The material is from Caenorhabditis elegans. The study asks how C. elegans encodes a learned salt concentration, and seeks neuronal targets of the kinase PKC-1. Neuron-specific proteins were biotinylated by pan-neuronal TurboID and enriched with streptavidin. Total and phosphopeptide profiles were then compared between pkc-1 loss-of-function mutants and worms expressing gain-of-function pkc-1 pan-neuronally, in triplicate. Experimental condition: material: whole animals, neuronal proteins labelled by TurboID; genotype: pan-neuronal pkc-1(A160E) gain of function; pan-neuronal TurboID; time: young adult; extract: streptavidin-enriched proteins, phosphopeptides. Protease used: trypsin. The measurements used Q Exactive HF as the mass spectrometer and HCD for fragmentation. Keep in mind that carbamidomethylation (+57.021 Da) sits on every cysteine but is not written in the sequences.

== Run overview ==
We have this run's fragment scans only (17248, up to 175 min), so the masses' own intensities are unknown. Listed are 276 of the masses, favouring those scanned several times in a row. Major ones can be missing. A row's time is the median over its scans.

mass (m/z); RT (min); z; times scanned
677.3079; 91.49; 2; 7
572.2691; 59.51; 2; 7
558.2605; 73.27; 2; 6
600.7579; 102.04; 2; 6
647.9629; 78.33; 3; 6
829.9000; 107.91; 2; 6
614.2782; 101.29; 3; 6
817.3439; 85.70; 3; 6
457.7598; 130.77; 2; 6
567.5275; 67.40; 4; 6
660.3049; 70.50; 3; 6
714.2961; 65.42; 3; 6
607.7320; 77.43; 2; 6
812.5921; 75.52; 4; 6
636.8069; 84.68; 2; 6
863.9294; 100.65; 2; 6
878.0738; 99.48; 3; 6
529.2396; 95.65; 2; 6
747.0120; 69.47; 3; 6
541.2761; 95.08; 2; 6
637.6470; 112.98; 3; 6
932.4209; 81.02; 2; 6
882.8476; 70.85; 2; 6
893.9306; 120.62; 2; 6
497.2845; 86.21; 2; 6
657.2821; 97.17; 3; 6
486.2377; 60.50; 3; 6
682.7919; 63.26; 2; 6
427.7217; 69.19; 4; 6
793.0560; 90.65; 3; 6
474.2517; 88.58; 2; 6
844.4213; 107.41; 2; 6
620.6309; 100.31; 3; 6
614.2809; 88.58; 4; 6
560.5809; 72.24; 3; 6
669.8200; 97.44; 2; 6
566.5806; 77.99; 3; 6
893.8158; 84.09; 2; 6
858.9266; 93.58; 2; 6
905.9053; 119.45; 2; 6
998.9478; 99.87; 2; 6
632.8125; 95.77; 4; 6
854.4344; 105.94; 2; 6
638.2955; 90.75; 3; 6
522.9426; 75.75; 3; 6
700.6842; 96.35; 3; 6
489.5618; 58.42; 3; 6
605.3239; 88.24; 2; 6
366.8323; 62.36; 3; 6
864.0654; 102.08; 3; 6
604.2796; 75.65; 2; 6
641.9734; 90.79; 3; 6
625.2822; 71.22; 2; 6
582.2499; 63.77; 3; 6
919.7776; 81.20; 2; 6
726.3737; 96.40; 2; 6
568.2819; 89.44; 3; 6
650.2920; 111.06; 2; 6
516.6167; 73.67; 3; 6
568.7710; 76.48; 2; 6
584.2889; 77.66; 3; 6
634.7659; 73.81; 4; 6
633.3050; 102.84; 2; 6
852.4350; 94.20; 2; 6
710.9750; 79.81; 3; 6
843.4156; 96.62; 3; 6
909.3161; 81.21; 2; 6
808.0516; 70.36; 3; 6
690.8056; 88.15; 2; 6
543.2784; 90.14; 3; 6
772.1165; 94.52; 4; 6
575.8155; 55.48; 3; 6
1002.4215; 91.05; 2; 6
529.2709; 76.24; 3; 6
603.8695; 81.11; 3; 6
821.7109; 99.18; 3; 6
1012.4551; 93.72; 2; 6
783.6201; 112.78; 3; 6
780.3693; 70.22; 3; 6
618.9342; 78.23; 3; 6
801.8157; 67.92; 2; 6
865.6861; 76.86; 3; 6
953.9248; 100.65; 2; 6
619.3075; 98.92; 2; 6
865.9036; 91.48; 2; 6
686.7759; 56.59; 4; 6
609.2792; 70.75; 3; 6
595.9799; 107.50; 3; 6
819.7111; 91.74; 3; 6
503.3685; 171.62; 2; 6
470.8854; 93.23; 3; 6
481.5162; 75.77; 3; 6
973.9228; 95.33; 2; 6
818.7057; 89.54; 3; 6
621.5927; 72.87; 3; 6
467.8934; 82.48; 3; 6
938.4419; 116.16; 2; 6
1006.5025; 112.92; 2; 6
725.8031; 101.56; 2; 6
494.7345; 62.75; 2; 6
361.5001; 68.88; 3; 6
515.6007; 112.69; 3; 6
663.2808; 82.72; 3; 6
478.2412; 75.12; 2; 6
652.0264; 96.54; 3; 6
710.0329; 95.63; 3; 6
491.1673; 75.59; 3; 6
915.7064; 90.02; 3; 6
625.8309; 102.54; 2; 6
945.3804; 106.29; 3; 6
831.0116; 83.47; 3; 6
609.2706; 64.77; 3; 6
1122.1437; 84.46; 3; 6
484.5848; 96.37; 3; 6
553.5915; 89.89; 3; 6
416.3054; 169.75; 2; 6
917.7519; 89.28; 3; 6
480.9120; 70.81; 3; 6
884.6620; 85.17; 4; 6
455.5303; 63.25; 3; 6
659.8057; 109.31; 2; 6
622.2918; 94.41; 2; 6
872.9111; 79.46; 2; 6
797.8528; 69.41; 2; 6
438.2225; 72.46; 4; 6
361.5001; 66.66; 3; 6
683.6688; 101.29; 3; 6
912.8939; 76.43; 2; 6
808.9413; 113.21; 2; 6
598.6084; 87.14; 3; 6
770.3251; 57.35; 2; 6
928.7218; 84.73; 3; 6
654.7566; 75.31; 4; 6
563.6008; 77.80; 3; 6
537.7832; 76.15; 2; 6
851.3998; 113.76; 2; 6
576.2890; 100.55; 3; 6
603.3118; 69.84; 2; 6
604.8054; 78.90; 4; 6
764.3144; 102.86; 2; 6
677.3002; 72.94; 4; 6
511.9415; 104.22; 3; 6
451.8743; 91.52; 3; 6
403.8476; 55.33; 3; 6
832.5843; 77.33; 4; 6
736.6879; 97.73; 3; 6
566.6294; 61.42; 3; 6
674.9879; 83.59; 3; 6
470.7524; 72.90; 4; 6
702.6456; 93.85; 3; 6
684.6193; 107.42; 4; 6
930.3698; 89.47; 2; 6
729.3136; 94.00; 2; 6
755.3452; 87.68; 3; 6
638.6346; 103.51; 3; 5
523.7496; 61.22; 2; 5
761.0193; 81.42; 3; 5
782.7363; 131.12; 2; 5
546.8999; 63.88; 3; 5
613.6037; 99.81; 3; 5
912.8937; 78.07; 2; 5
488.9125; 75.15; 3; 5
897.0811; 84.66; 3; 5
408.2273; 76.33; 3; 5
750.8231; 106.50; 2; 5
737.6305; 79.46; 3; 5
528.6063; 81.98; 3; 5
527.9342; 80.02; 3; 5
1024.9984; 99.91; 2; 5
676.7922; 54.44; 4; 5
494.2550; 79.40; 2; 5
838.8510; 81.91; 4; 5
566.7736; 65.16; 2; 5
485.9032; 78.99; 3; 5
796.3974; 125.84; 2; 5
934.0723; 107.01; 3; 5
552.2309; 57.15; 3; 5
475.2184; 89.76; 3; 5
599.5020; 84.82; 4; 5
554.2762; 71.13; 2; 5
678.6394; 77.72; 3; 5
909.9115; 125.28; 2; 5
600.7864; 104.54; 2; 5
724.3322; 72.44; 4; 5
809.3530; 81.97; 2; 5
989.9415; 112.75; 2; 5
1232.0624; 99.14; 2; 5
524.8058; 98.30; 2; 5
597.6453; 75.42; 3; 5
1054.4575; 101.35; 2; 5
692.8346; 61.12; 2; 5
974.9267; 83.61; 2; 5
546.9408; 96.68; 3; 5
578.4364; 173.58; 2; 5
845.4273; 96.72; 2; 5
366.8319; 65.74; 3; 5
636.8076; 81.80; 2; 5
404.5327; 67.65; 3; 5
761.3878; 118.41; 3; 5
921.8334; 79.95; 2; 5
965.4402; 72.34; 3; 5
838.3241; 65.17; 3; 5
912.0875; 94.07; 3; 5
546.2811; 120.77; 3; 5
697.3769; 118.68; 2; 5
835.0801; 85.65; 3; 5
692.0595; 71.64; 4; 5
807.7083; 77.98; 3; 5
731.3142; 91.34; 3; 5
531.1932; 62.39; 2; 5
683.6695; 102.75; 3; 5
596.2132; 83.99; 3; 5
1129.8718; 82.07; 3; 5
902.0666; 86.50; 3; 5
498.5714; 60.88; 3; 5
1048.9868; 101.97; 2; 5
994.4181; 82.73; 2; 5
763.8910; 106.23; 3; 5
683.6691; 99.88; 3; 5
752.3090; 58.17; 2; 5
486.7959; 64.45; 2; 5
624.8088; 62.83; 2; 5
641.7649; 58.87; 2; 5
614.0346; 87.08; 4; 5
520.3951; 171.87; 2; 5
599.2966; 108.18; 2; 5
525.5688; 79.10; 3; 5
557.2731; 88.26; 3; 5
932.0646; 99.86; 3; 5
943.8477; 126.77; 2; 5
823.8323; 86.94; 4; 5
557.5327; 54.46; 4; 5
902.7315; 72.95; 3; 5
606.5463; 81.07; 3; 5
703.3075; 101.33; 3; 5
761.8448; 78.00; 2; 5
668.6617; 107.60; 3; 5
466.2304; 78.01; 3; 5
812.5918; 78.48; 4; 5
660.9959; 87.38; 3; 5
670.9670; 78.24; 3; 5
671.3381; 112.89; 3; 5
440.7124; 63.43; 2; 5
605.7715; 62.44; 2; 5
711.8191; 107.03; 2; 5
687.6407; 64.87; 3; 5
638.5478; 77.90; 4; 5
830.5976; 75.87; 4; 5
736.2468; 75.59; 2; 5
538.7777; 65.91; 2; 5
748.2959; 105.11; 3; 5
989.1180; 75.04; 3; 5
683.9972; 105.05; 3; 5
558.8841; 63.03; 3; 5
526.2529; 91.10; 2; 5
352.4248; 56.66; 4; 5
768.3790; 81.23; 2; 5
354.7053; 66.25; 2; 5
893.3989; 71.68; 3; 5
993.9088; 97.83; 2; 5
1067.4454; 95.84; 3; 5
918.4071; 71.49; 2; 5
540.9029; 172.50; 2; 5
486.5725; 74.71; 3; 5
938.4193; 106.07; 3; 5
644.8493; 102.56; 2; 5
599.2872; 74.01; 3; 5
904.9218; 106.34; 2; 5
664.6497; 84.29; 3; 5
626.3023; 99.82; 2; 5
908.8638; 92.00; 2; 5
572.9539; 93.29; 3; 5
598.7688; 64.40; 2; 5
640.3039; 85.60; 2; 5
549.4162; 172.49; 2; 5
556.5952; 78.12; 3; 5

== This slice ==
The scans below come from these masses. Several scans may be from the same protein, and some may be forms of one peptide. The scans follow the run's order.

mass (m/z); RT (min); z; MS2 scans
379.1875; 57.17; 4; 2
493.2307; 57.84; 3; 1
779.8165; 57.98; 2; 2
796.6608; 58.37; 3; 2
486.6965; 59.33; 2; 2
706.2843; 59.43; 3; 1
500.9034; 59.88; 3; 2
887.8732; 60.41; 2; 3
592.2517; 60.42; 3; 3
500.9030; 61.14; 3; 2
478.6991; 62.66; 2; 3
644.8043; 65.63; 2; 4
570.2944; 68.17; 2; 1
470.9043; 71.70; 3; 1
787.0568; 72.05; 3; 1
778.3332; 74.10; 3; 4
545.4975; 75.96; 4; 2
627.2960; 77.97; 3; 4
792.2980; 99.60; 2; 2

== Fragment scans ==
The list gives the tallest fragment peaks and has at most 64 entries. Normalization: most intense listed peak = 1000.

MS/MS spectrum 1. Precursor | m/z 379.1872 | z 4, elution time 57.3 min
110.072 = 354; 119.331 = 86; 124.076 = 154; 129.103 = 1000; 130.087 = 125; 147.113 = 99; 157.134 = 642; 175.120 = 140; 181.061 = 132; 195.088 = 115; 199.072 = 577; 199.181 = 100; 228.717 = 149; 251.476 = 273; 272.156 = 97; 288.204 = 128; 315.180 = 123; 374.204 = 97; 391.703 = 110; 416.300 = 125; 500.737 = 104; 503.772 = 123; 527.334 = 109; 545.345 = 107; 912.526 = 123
Fragment ions: none made
Rank 1: unassigned

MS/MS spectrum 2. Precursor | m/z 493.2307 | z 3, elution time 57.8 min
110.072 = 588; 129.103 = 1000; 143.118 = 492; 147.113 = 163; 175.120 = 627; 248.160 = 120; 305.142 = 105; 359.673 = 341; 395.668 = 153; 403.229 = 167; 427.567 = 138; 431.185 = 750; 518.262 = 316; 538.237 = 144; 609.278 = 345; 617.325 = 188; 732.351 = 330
Fragment ions: H immonium at 110.072; y1 at 175.120; b5²⁺ at 305.142; y3 at 403.229; b7²⁺ at 431.185; y4 at 518.262; b9²⁺ at 538.237; b5 at 609.278; y5 at 617.325; y6 at 732.351
Rank 1: AHREDHDVDLDR
Assignment confidence: secure, 99%

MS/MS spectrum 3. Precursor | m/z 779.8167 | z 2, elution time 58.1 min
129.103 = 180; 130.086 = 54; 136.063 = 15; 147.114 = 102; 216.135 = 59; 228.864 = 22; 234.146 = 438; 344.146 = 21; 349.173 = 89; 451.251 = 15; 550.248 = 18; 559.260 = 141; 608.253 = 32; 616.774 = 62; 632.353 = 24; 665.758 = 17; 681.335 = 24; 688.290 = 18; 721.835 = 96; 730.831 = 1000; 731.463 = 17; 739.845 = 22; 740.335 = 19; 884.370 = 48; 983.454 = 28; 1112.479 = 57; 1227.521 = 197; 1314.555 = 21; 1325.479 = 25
Fragment ions: y1-H2O at 129.103; y1-NH3 at 130.086; y1 at 147.114; y2-H2O at 216.135; y2 at 234.146; b3 at 344.146; y3 at 349.173; y10-H3PO4²⁺ at 559.260; y10²⁺ at 608.253; y11-H3PO4²⁺ at 616.774; y11²⁺ at 665.758; p-H3PO4²⁺ at 730.831; b9-H3PO4 at 983.454; b10-H3PO4 at 1112.479; b11-H3PO4 at 1227.521; b12-H3PO4 at 1314.555; b11 at 1325.479
Rank 1: LDDVREGS(ph)EEDSK
Assignment confidence: secure, 99%

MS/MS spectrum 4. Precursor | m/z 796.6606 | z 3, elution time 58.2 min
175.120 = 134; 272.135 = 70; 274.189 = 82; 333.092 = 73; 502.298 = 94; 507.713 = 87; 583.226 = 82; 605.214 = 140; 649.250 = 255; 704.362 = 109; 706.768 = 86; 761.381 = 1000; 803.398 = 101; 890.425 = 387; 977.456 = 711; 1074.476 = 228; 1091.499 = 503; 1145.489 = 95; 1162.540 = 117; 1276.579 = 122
Fragment ions: y1 at 175.120; b2 at 272.135; y2 at 274.189; y4 at 502.298; b9-H3PO4²⁺ at 507.713; b10-NH3²⁺ at 605.214; b11²⁺ at 649.250; y6 at 704.362; y7 at 761.381; y8 at 890.425; y9 at 977.456; y10-NH3 at 1074.476; y10 at 1091.499; y11 at 1162.540; y12 at 1276.579
Rank 1: DRKNS(ph)DSNDNANSEGSDEVVR
Assignment confidence: uncertain, 50%
Also possible: DRKNSDS(ph)NDNANSEGSDEVVR - uncertain, 50%

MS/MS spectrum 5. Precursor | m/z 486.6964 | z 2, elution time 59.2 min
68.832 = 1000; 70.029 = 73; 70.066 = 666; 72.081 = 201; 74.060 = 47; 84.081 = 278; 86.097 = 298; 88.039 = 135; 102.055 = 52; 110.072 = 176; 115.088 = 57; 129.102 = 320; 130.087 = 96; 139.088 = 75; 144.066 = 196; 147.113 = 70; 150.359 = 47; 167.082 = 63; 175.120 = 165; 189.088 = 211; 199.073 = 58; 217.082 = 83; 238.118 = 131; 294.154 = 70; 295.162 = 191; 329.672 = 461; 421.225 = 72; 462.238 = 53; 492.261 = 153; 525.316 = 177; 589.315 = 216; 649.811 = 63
Fragment ions: P immonium at 70.066; V immonium at 72.081; T immonium at 74.060; a1 at 88.039; y1 at 175.120; a2 at 189.088; b2-H2O at 199.073; b2 at 217.082; y4-NH3²⁺ at 238.118; y5²⁺ at 295.162; y6-H3PO4²⁺ at 329.672; y3 at 421.225; y4 at 492.261; y5-CH4SO at 525.316; y5 at 589.315
Rank 1: DTS(ph)PAM(ox)VR
Assignment confidence: secure, 98%

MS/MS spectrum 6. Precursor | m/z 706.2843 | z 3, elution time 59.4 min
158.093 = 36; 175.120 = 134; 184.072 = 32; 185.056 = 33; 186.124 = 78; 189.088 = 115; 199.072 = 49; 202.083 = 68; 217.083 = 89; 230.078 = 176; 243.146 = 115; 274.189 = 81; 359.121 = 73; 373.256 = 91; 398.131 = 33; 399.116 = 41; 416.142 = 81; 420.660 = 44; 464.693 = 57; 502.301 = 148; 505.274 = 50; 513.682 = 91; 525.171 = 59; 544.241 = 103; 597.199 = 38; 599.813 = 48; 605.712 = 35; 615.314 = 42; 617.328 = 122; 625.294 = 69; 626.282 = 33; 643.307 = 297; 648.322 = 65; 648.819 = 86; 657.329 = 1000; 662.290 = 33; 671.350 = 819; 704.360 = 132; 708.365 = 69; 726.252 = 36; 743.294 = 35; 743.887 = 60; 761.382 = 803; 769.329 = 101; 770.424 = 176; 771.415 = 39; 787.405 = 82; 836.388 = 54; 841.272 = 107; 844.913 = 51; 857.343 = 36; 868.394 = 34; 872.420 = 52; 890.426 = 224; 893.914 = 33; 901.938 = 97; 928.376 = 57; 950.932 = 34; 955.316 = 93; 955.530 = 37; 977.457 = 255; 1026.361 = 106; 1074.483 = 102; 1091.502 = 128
Fragment ions: y1-NH3 at 158.093; y1 at 175.120; int. SN-H2O at 184.072; int. SE-CO at 189.088; int. SE-H2O at 199.072; int. SN at 202.083; int. SE at 217.083; int. ND at 230.078; b2 at 243.146; y2 at 274.189; y3 at 373.256; b9-H3PO4²⁺ at 464.693; y4 at 502.301; b9²⁺ at 513.682; b4 at 525.171; b11-NH3²⁺ at 605.712; y5 at 617.328; y6 at 704.360; b6 at 726.252; b7-H3PO4 at 743.294; y7 at 761.382; b7 at 841.272; b8-H3PO4 at 857.343; y8-H2O at 872.420; y8 at 890.426; b9-H3PO4 at 928.376; b8 at 955.316; y9 at 977.457; b9 at 1026.361; y10-NH3 at 1074.483; y10 at 1091.502
Rank 1: KNS(ph)DSNDNANSEGSDEVVR
Assignment confidence: favoured, 75%
Also possible: KNSDS(ph)NDNANSEGSDEVVR - outside chance, 20%

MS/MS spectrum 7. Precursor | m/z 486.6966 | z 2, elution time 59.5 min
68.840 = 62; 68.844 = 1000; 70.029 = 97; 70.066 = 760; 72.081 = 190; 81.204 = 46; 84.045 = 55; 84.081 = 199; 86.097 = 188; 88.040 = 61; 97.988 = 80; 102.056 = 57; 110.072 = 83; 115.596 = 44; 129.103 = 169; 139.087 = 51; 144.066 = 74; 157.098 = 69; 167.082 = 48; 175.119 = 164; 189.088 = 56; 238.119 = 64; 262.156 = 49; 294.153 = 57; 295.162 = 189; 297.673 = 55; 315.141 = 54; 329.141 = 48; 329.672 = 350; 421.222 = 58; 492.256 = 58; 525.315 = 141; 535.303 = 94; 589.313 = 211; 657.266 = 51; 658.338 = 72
The same precursor as scan 5 and at about the same time. Shared peaks include that scan's y1, y3, y4, y5 and y5²⁺.
Fragment ions: P immonium at 70.066; V immonium at 72.081; a1 at 88.040; y1 at 175.119; a2 at 189.088; y4-NH3²⁺ at 238.119; y5²⁺ at 295.162; y6-H3PO4²⁺ at 329.672; y3 at 421.222; y4 at 492.256; y5-CH4SO at 525.315; y5 at 589.313; y6-H3PO4 at 658.338
Rank 1: DTS(ph)PAM(ox)VR
Assignment confidence: probable, 95%

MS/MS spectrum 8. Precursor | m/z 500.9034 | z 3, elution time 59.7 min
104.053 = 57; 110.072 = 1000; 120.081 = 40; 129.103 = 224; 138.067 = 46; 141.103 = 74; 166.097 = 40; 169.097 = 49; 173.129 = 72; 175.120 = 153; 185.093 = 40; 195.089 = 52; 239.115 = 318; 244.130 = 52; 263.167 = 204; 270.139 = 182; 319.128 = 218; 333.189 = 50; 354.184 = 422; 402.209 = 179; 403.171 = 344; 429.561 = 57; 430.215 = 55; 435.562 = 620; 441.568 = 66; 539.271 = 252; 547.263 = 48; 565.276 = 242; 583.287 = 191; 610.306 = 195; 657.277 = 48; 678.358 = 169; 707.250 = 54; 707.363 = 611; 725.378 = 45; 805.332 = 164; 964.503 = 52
Fragment ions: H immonium at 110.072; int. PA-CO at 141.103; int. PA at 169.097; y1 at 175.120; b2 at 239.115; int. VGS at 244.130; y5-H3PO4²⁺ at 270.139; y5²⁺ at 319.128; y3 at 333.189; y7-H3PO4²⁺ at 354.184; y4-H3PO4 at 402.209; y7²⁺ at 403.171; y5-H3PO4 at 539.271; b6-H2O at 565.276; b6 at 583.287; y6-H3PO4 at 610.306; b7-H2O at 678.358; y7-H3PO4 at 707.363; y7 at 805.332; y10-H3PO4 at 964.503
Rank 1: HTTVGSIPAHS(ph)TGR
Assignment confidence: probable, 95%

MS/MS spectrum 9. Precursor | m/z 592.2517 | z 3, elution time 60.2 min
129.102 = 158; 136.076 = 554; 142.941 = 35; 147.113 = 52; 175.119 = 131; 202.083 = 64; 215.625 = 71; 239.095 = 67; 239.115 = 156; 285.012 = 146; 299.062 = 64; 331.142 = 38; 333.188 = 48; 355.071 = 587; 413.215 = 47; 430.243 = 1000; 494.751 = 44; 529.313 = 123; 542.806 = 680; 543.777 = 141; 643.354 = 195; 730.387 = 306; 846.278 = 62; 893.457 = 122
Fragment ions: Y immonium at 136.076; y1 at 175.119; int. SN at 202.083; y4²⁺ at 215.625; b2 at 239.115; y3 at 333.188; y4-NH3 at 413.215; y4 at 430.243; y5 at 529.313; y6 at 643.354; y7 at 730.387; y8 at 893.457
Rank 1: THS(ph)SSNTSYSNVPASR
Assignment confidence: outside chance, 25%
Also possible: THSSS(ph)NTSYSNVPASR - outside chance, 20%; THSS(ph)SNTSYSNVPASR - outside chance, 20%; THSSSNTS(ph)YSNVPASR - outside chance, 15%

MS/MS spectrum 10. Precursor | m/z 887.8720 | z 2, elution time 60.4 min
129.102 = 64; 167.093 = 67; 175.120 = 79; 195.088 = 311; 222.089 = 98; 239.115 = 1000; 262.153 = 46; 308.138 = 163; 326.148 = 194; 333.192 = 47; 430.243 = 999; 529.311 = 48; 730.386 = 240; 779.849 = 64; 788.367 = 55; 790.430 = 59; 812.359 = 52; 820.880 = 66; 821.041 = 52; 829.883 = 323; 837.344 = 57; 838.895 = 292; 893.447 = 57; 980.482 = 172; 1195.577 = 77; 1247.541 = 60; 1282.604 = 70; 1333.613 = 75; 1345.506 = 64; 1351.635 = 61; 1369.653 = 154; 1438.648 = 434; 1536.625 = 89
Fragment ions: y1 at 175.120; b2 at 239.115; y2 at 262.153; b3-H2O at 308.138; b3 at 326.148; y3 at 333.192; y4 at 430.243; y5 at 529.311; y7 at 730.386; y15-H3PO4²⁺ at 788.367; y15²⁺ at 837.344; p-H3PO4²⁺ at 838.895; y8 at 893.447; y9 at 980.482; y11 at 1195.577; b12-H3PO4 at 1247.541; y12 at 1282.604; b12 at 1345.506; y13-H3PO4 at 1351.635; y14-H3PO4 at 1438.648; y14 at 1536.625
Rank 1: THSS(ph)SNTSYSNVPASR
Assignment confidence: favoured, 70%
Also possible: THSSS(ph)NTSYSNVPASR - outside chance, 15%; THS(ph)SSNTSYSNVPASR - outside chance, 10%

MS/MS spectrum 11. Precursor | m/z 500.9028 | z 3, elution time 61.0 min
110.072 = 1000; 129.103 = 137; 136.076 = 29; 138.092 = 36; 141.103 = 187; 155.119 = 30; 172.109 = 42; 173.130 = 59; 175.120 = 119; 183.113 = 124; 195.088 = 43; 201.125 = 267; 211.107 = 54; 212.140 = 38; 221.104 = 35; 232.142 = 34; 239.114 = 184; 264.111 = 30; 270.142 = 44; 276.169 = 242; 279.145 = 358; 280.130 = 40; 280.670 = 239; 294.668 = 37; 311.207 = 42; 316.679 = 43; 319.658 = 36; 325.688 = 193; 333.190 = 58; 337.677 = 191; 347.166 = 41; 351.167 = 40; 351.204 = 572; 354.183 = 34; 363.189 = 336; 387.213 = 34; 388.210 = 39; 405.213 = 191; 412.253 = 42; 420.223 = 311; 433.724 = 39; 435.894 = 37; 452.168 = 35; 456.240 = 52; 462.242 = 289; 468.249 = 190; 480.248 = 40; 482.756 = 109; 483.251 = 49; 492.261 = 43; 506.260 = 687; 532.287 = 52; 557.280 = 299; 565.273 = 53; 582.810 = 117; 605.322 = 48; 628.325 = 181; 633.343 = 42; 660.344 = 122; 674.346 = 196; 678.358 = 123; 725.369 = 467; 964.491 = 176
Same precursor as scan 8. A modification may sit on another residue here, which would move the fragments between the two sites. Shared peaks include scan 8's b2, y1 and y3.
Fragment ions: H immonium at 110.072; int. TV-CO at 173.130; y1 at 175.120; int. TV-H2O at 183.113; int. TV at 201.125; b2-H2O at 221.104; y2 at 232.142; b2 at 239.114; y5-H2O²⁺ at 270.142; y5²⁺ at 279.145; y3 at 333.190; y7-H2O²⁺ at 354.183; y7²⁺ at 363.189; b8-H3PO4²⁺ at 388.210; y4 at 420.223; p-H3PO4³⁺ at 468.249; y10-H3PO4²⁺ at 482.756; b10-H3PO4²⁺ at 492.261; y11-H3PO4²⁺ at 532.287; y5 at 557.280; b6-H3PO4 at 565.273; y12-H3PO4²⁺ at 582.810; y6 at 628.325; y13-H3PO4²⁺ at 633.343; b7-H3PO4 at 678.358; y7 at 725.369
Rank 1: HTTVGS(ph)IPAHSTGR
Assignment confidence: secure, 99%

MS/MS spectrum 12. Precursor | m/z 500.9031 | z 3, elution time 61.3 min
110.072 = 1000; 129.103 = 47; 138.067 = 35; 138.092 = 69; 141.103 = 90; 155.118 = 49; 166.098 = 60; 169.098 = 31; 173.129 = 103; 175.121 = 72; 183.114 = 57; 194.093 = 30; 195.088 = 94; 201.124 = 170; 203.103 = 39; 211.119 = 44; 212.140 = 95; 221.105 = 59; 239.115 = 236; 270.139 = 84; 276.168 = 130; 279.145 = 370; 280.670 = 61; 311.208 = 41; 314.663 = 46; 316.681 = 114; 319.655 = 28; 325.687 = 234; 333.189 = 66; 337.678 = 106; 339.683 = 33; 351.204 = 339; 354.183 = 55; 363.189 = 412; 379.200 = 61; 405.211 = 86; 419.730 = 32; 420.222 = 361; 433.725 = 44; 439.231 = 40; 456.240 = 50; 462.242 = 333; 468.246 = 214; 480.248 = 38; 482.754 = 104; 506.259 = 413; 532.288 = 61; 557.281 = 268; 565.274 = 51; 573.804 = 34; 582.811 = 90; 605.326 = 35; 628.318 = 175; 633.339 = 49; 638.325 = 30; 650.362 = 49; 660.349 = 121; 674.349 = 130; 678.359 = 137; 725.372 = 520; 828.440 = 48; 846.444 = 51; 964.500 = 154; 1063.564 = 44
The same precursor as scan 11 and at about the same time. Shared peaks include that scan's y1, y3, y4, y5, y5²⁺, y6, y7 and y7²⁺.
Fragment ions: H immonium at 110.072; int. PA-CO at 141.103; int. PA at 169.098; int. TV-CO at 173.129; y1 at 175.121; int. TV-H2O at 183.114; int. TV at 201.124; int. TT at 203.103; a2 at 211.119; b2-H2O at 221.105; b2 at 239.115; y5-H2O²⁺ at 270.139; y5²⁺ at 279.145; y6²⁺ at 314.663; y3 at 333.189; b7-H3PO4²⁺ at 339.683; y7-H2O²⁺ at 354.183; y7²⁺ at 363.189; y8²⁺ at 419.730; y4 at 420.222; b4 at 439.231; p-H3PO4³⁺ at 468.246; y10-H3PO4²⁺ at 482.754; y11-H3PO4²⁺ at 532.288; y5 at 557.281; b6-H3PO4 at 565.274; y12-H3PO4²⁺ at 582.811; y6 at 628.318; y13-H3PO4²⁺ at 633.339; b7-H3PO4 at 678.359; y7 at 725.372; b9-H3PO4 at 846.444; y10-H3PO4 at 964.500; y11-H3PO4 at 1063.564
Rank 1: HTTVGS(ph)IPAHSTGR
Assignment confidence: secure, 99%

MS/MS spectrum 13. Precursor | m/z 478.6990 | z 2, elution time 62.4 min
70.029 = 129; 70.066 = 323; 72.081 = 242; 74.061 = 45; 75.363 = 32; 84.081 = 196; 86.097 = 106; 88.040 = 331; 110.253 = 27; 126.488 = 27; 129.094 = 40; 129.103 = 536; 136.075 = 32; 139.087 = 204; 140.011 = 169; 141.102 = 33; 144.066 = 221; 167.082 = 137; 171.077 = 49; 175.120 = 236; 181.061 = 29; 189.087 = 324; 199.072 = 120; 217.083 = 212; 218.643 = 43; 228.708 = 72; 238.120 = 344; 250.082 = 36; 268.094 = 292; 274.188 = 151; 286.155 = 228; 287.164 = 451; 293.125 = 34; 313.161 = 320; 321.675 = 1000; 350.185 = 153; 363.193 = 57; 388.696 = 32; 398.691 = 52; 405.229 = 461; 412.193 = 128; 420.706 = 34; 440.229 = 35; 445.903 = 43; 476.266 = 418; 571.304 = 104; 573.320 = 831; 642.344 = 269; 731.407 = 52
Relative to scan 5, this peptide measures about 15.99 Da lighter. Recurring here: scan 5's b2 and y1. Moved by the same mass, divided by the ion's charge: scan 5's y3 to 405.229, y4 to 476.266, y5 to 573.320, y5²⁺ to 287.164.
Fragment ions: P immonium at 70.066; V immonium at 72.081; T immonium at 74.061; a1 at 88.040; y1 at 175.120; a2 at 189.087; b2-H2O at 199.072; b2 at 217.083; y2 at 274.188; y5²⁺ at 287.164; y6-H3PO4²⁺ at 321.675; y3 at 405.229; y4 at 476.266; y5 at 573.320; y6-H3PO4 at 642.344
Rank 1: DTS(ph)PAMVR
Assignment confidence: secure, 99%

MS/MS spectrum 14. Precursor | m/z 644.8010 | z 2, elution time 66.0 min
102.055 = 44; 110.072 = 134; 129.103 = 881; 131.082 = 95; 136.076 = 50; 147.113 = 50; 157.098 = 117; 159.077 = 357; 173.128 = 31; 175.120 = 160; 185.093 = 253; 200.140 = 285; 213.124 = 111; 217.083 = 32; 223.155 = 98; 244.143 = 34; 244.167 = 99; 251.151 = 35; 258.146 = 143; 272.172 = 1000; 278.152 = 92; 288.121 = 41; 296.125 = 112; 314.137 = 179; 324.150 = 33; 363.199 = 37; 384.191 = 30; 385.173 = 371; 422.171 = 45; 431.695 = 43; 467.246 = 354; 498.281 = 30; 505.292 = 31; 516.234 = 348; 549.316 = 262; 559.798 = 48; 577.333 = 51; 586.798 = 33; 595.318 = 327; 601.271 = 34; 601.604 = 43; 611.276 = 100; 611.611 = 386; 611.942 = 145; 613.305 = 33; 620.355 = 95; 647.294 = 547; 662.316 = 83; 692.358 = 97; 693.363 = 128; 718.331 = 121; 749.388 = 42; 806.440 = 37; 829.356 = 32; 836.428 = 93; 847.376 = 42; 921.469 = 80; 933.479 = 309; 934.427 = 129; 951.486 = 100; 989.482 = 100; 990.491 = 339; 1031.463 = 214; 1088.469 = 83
Fragment ions: E immonium at 102.055; a2 at 131.082; int. PS-CO at 157.098; b2 at 159.077; y1 at 175.120; int. PS at 185.093; int. SE at 217.083; b3 at 258.146; y2 at 272.172; int. SEA at 288.121; int. PSE-H2O at 296.125; int. PSE at 314.137; int. PSEA at 385.173; y9-H3PO4²⁺ at 467.246; y9²⁺ at 516.234; y5-H3PO4 at 549.316; y6-H3PO4 at 620.355; y5 at 647.294; y6 at 718.331; y7 at 847.376; y9-H3PO4 at 933.479; y9 at 1031.463
Rank 1: SAVPSEAPPT(ph)PR
Assignment confidence: secure, 99%

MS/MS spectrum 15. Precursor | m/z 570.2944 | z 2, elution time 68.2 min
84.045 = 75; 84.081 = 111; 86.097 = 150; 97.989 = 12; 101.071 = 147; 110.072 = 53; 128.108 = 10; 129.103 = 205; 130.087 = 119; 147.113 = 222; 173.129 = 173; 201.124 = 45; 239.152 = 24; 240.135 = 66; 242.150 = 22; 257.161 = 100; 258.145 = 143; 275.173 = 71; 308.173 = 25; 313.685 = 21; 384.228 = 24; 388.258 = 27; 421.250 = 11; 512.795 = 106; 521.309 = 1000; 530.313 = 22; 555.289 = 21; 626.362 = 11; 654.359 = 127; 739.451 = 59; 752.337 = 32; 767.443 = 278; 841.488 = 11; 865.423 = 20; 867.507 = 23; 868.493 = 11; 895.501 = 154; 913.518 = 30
Fragment ions: E-H2O immonium at 84.045; K-NH3 immonium at 84.081; L/I immonium at 86.097; Q immonium at 101.071; y1-H2O at 129.103; y1-NH3 at 130.087; y1 at 147.113; a2 at 173.129; b2 at 201.124; int. IQ at 242.150; y2-H2O at 257.161; y2-NH3 at 258.145; y2 at 275.173; b7-H3PO4²⁺ at 384.228; y3 at 388.258; y7-H3PO4²⁺ at 421.250; p-H3PO4²⁺ at 521.309; b5-H3PO4 at 555.289; b6-H3PO4 at 654.359; b6 at 752.337; b7-H3PO4 at 767.443; y7-H3PO4 at 841.488; b7 at 865.423; b8-H3PO4 at 895.501
Rank 1: SLS(ph)REVIQK
Assignment confidence: secure, 99%

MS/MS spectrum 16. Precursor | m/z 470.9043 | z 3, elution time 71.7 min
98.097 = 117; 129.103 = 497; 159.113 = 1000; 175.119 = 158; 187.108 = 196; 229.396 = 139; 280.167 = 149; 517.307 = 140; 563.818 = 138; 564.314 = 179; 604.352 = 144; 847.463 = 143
Fragment ions: a2 at 159.113; y1 at 175.119; b2 at 187.108; y5 at 517.307; y11-H3PO4²⁺ at 563.818; y11-H3PO4²⁺ isotope at 564.314; y8 at 847.463
Rank 1: SVS(ph)PIDKSSLAAR
Assignment confidence: probable, 90%

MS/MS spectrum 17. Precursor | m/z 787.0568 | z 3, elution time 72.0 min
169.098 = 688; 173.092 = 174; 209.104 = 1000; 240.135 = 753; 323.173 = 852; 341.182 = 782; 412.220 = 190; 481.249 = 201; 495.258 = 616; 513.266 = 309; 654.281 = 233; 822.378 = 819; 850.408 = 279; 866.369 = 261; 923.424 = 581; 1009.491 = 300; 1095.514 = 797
Fragment ions: int. PA at 169.098; b2 at 173.092; int. PAA at 240.135; b4-H2O at 323.173; b4 at 341.182; b5 at 412.220; b6-H2O at 495.258; b6 at 513.266; y6 at 654.281; y8 at 822.378; y9 at 923.424; y11 at 1095.514
Rank 1: ATPAATPAATATPAATATPAATGT(ph)PK
Assignment confidence: favoured, 75%
Also possible: ATPAATPAATATPAATATPAAT(ph)GTPK - outside chance, 10%

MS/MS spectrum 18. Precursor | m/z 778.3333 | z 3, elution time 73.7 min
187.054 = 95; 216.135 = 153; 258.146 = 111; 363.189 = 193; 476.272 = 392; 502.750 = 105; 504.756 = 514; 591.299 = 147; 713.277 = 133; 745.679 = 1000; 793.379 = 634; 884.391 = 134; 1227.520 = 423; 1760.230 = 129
Fragment ions: int. SK at 216.135; y2-H2O at 258.146; y3 at 363.189; y4 at 476.272; y9²⁺ at 504.756; y5 at 591.299; p-H3PO4³⁺ at 745.679; y7 at 793.379; b11-H3PO4 at 1227.520
Rank 1: LDDVREGS(ph)EEDSKAMDISEK
Assignment confidence: probable, 85%
Also possible: LDDVREGSEEDS(ph)KAMDISEK - outside chance, 5%

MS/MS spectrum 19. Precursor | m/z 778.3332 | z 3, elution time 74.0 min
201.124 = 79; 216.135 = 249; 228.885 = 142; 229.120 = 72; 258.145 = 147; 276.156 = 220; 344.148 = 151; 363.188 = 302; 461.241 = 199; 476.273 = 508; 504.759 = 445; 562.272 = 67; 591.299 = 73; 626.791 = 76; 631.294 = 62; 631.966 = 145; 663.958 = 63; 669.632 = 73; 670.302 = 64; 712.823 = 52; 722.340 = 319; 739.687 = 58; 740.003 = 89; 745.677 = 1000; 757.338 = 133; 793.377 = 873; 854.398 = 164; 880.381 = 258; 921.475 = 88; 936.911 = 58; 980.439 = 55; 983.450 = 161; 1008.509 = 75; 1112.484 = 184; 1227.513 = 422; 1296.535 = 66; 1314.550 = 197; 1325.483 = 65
The same precursor as scan 18 and at about the same time. Recurring here: scan 18's y3, y4, y5, y7 and y9²⁺.
Fragment ions: a2 at 201.124; int. SK at 216.135; b2 at 229.120; y2-H2O at 258.145; y2 at 276.156; b3 at 344.148; y3 at 363.188; y8²⁺ at 461.241; y4 at 476.273; y9²⁺ at 504.759; y10²⁺ at 562.272; y5 at 591.299; y11²⁺ at 626.791; y17³⁺ at 663.958; y6 at 722.340; p-H3PO4³⁺ at 745.677; b14-H3PO4²⁺ at 757.338; y7 at 793.377; b8-H3PO4 at 854.398; b16-H3PO4²⁺ at 880.381; y8 at 921.475; b17-H3PO4²⁺ at 936.911; b18-H3PO4²⁺ at 980.439; b9-H3PO4 at 983.450; y9 at 1008.509; b10-H3PO4 at 1112.484; b11-H3PO4 at 1227.513; b12-H3PO4 at 1314.550; b11 at 1325.483
Rank 1: LDDVREGS(ph)EEDSKAMDISEK
Assignment confidence: secure, 99%

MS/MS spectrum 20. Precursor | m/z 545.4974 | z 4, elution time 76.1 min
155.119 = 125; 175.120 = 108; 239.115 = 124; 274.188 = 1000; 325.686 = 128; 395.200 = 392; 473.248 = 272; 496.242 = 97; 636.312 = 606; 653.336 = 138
Fragment ions: y1 at 175.120; b2 at 239.115; y2 at 274.188; b5 at 496.242; y12-H3PO4²⁺ at 653.336
Rank 1: HTTVGS(ph)IPAHS(ph)TGRLDDVR
Assignment confidence: uncertain, 45%
Also possible: HTTVGS(ph)IPAHST(ph)GRLDDVR - outside chance, 25%; HTT(ph)VGSIPAHS(ph)TGRLDDVR - outside chance, 10%; HTT(ph)VGSIPAHST(ph)GRLDDVR - outside chance, 5%

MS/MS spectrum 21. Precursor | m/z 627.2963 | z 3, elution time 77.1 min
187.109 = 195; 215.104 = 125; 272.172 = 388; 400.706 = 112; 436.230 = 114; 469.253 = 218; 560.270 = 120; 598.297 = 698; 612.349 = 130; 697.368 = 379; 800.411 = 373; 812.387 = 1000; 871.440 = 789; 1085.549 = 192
Fragment ions: int. VD-CO at 187.109; int. VD at 215.104; y2 at 272.172; b8²⁺ at 400.706; b9²⁺ at 436.230; y4-H3PO4 at 469.253; y5-H3PO4 at 598.297; b6 at 612.349; y6-H3PO4 at 697.368; b8 at 800.411; y7-H3PO4 at 812.387; b9 at 871.440; b11 at 1085.549
Rank 1: IRPASSMGAVDVES(ph)QPR
Assignment confidence: secure, 99%

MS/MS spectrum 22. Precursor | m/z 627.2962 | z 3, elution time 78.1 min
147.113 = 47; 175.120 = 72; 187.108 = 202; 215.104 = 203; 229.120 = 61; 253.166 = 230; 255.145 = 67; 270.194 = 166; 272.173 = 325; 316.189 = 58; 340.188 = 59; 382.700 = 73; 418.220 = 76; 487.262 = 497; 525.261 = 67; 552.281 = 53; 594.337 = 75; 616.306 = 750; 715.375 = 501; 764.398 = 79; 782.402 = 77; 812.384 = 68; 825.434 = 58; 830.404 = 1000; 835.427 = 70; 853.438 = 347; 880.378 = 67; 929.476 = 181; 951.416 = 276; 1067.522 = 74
Fragment ions: y1 at 175.120; int. VD-CO at 187.108; int. VD at 215.104; int. VE at 229.120; b2-NH3 at 253.166; y2-NH3 at 255.145; b2 at 270.194; y2 at 272.173; y4 at 487.262; b6-H3PO4 at 594.337; y5 at 616.306; y6 at 715.375; b8-H3PO4 at 782.402; y7 at 830.404; b9-H3PO4 at 853.438; b8 at 880.378; y8 at 929.476; b9 at 951.416
Rank 1: IRPASS(ph)MGAVDVESQPR
Assignment confidence: uncertain, 55%
Also possible: IRPAS(ph)SMGAVDVESQPR - uncertain, 45%

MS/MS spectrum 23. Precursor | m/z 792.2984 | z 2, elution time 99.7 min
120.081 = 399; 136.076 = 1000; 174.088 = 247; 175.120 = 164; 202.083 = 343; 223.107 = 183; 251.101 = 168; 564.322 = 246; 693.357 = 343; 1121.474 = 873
Fragment ions: F immonium at 120.081; Y immonium at 136.076; a2 at 174.088; y1 at 175.120; b2 at 202.083; int. SY-CO at 223.107; int. SY at 251.101; y4 at 564.322; y5 at 693.357; y9-H3PO4 at 1121.474
Rank 1: NSYDS(ph)DEEEFLR
Assignment confidence: probable, 90%

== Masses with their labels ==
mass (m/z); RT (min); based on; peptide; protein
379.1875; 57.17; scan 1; unassigned; -
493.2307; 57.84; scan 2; AHREDHDVDLDR; ifc-2
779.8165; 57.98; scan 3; LDDVREGS(ph)EEDSK; mct-6
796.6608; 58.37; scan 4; DRKNS(ph)DSNDNANSEGSDEVVR (site uncertain); dap-1
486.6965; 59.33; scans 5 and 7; DTS(ph)PAM(ox)VR; Aggrecan core protein (H2KZS2)
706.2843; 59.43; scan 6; KNS(ph)DSNDNANSEGSDEVVR (site uncertain); dap-1
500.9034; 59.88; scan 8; HTTVGSIPAHS(ph)TGR; mct-6
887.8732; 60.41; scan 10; THSS(ph)SNTSYSNVPASR (site uncertain); ifc-2
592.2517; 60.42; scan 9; THS(ph)SSNTSYSNVPASR (site uncertain); ifc-2
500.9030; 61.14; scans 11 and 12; HTTVGS(ph)IPAHSTGR; mct-6
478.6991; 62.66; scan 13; DTS(ph)PAMVR; Aggrecan core protein (H2KZS2)
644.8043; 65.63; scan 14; SAVPSEAPPT(ph)PR; Aggrecan core protein (H2KZS2)
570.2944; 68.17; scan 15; SLS(ph)REVIQK; Aggrecan core protein (H2KZS2)
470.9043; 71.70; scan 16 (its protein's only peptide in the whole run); SVS(ph)PIDKSSLAAR; SAM domain-containing protein (O62258) (rests on one peptide)
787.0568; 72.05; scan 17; ATPAATPAATATPAATATPAATGT(ph)PK (site uncertain); Aggrecan core protein (H2KZS2)
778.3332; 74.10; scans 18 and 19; LDDVREGS(ph)EEDSKAMDISEK; mct-6
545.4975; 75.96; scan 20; HTTVGS(ph)IPAHS(ph)TGRLDDVR (site uncertain); mct-6
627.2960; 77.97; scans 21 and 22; IRPASSMGAVDVES(ph)QPR; mct-6
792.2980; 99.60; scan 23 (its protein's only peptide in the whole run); NSYDS(ph)DEEEFLR; xnd-1 (rests on one peptide)

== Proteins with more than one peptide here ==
- Scans 2, 9 and 10: 2 peptides of Intermediate filament protein ifc-2 (ifc-2, Q21067). These scans cover residues 148-159 and 430-445 of its 622 residues.
- Scans 3, 8, 11, 12, 18, 19, 20, 21 and 22: 5 peptides of Major facilitator superfamily (MFS) profile domain-containing protein (mct-6, O17328). These scans cover residues 262-278 and 326-359 of its 594 residues.
- Scans 4 and 6: 2 peptides of Mammalian cell Death Associated Protein related (dap-1, Q22850). These scans cover residues 31-51 of its 105 residues.
- Scans 5, 7, 13, 14, 15 and 17: 4 peptides of Aggrecan core protein (CELE_T23E7.2, H2KZS2). These scans cover residues 363-374, 409-434, 861-868 and 881-889 of its 988 residues.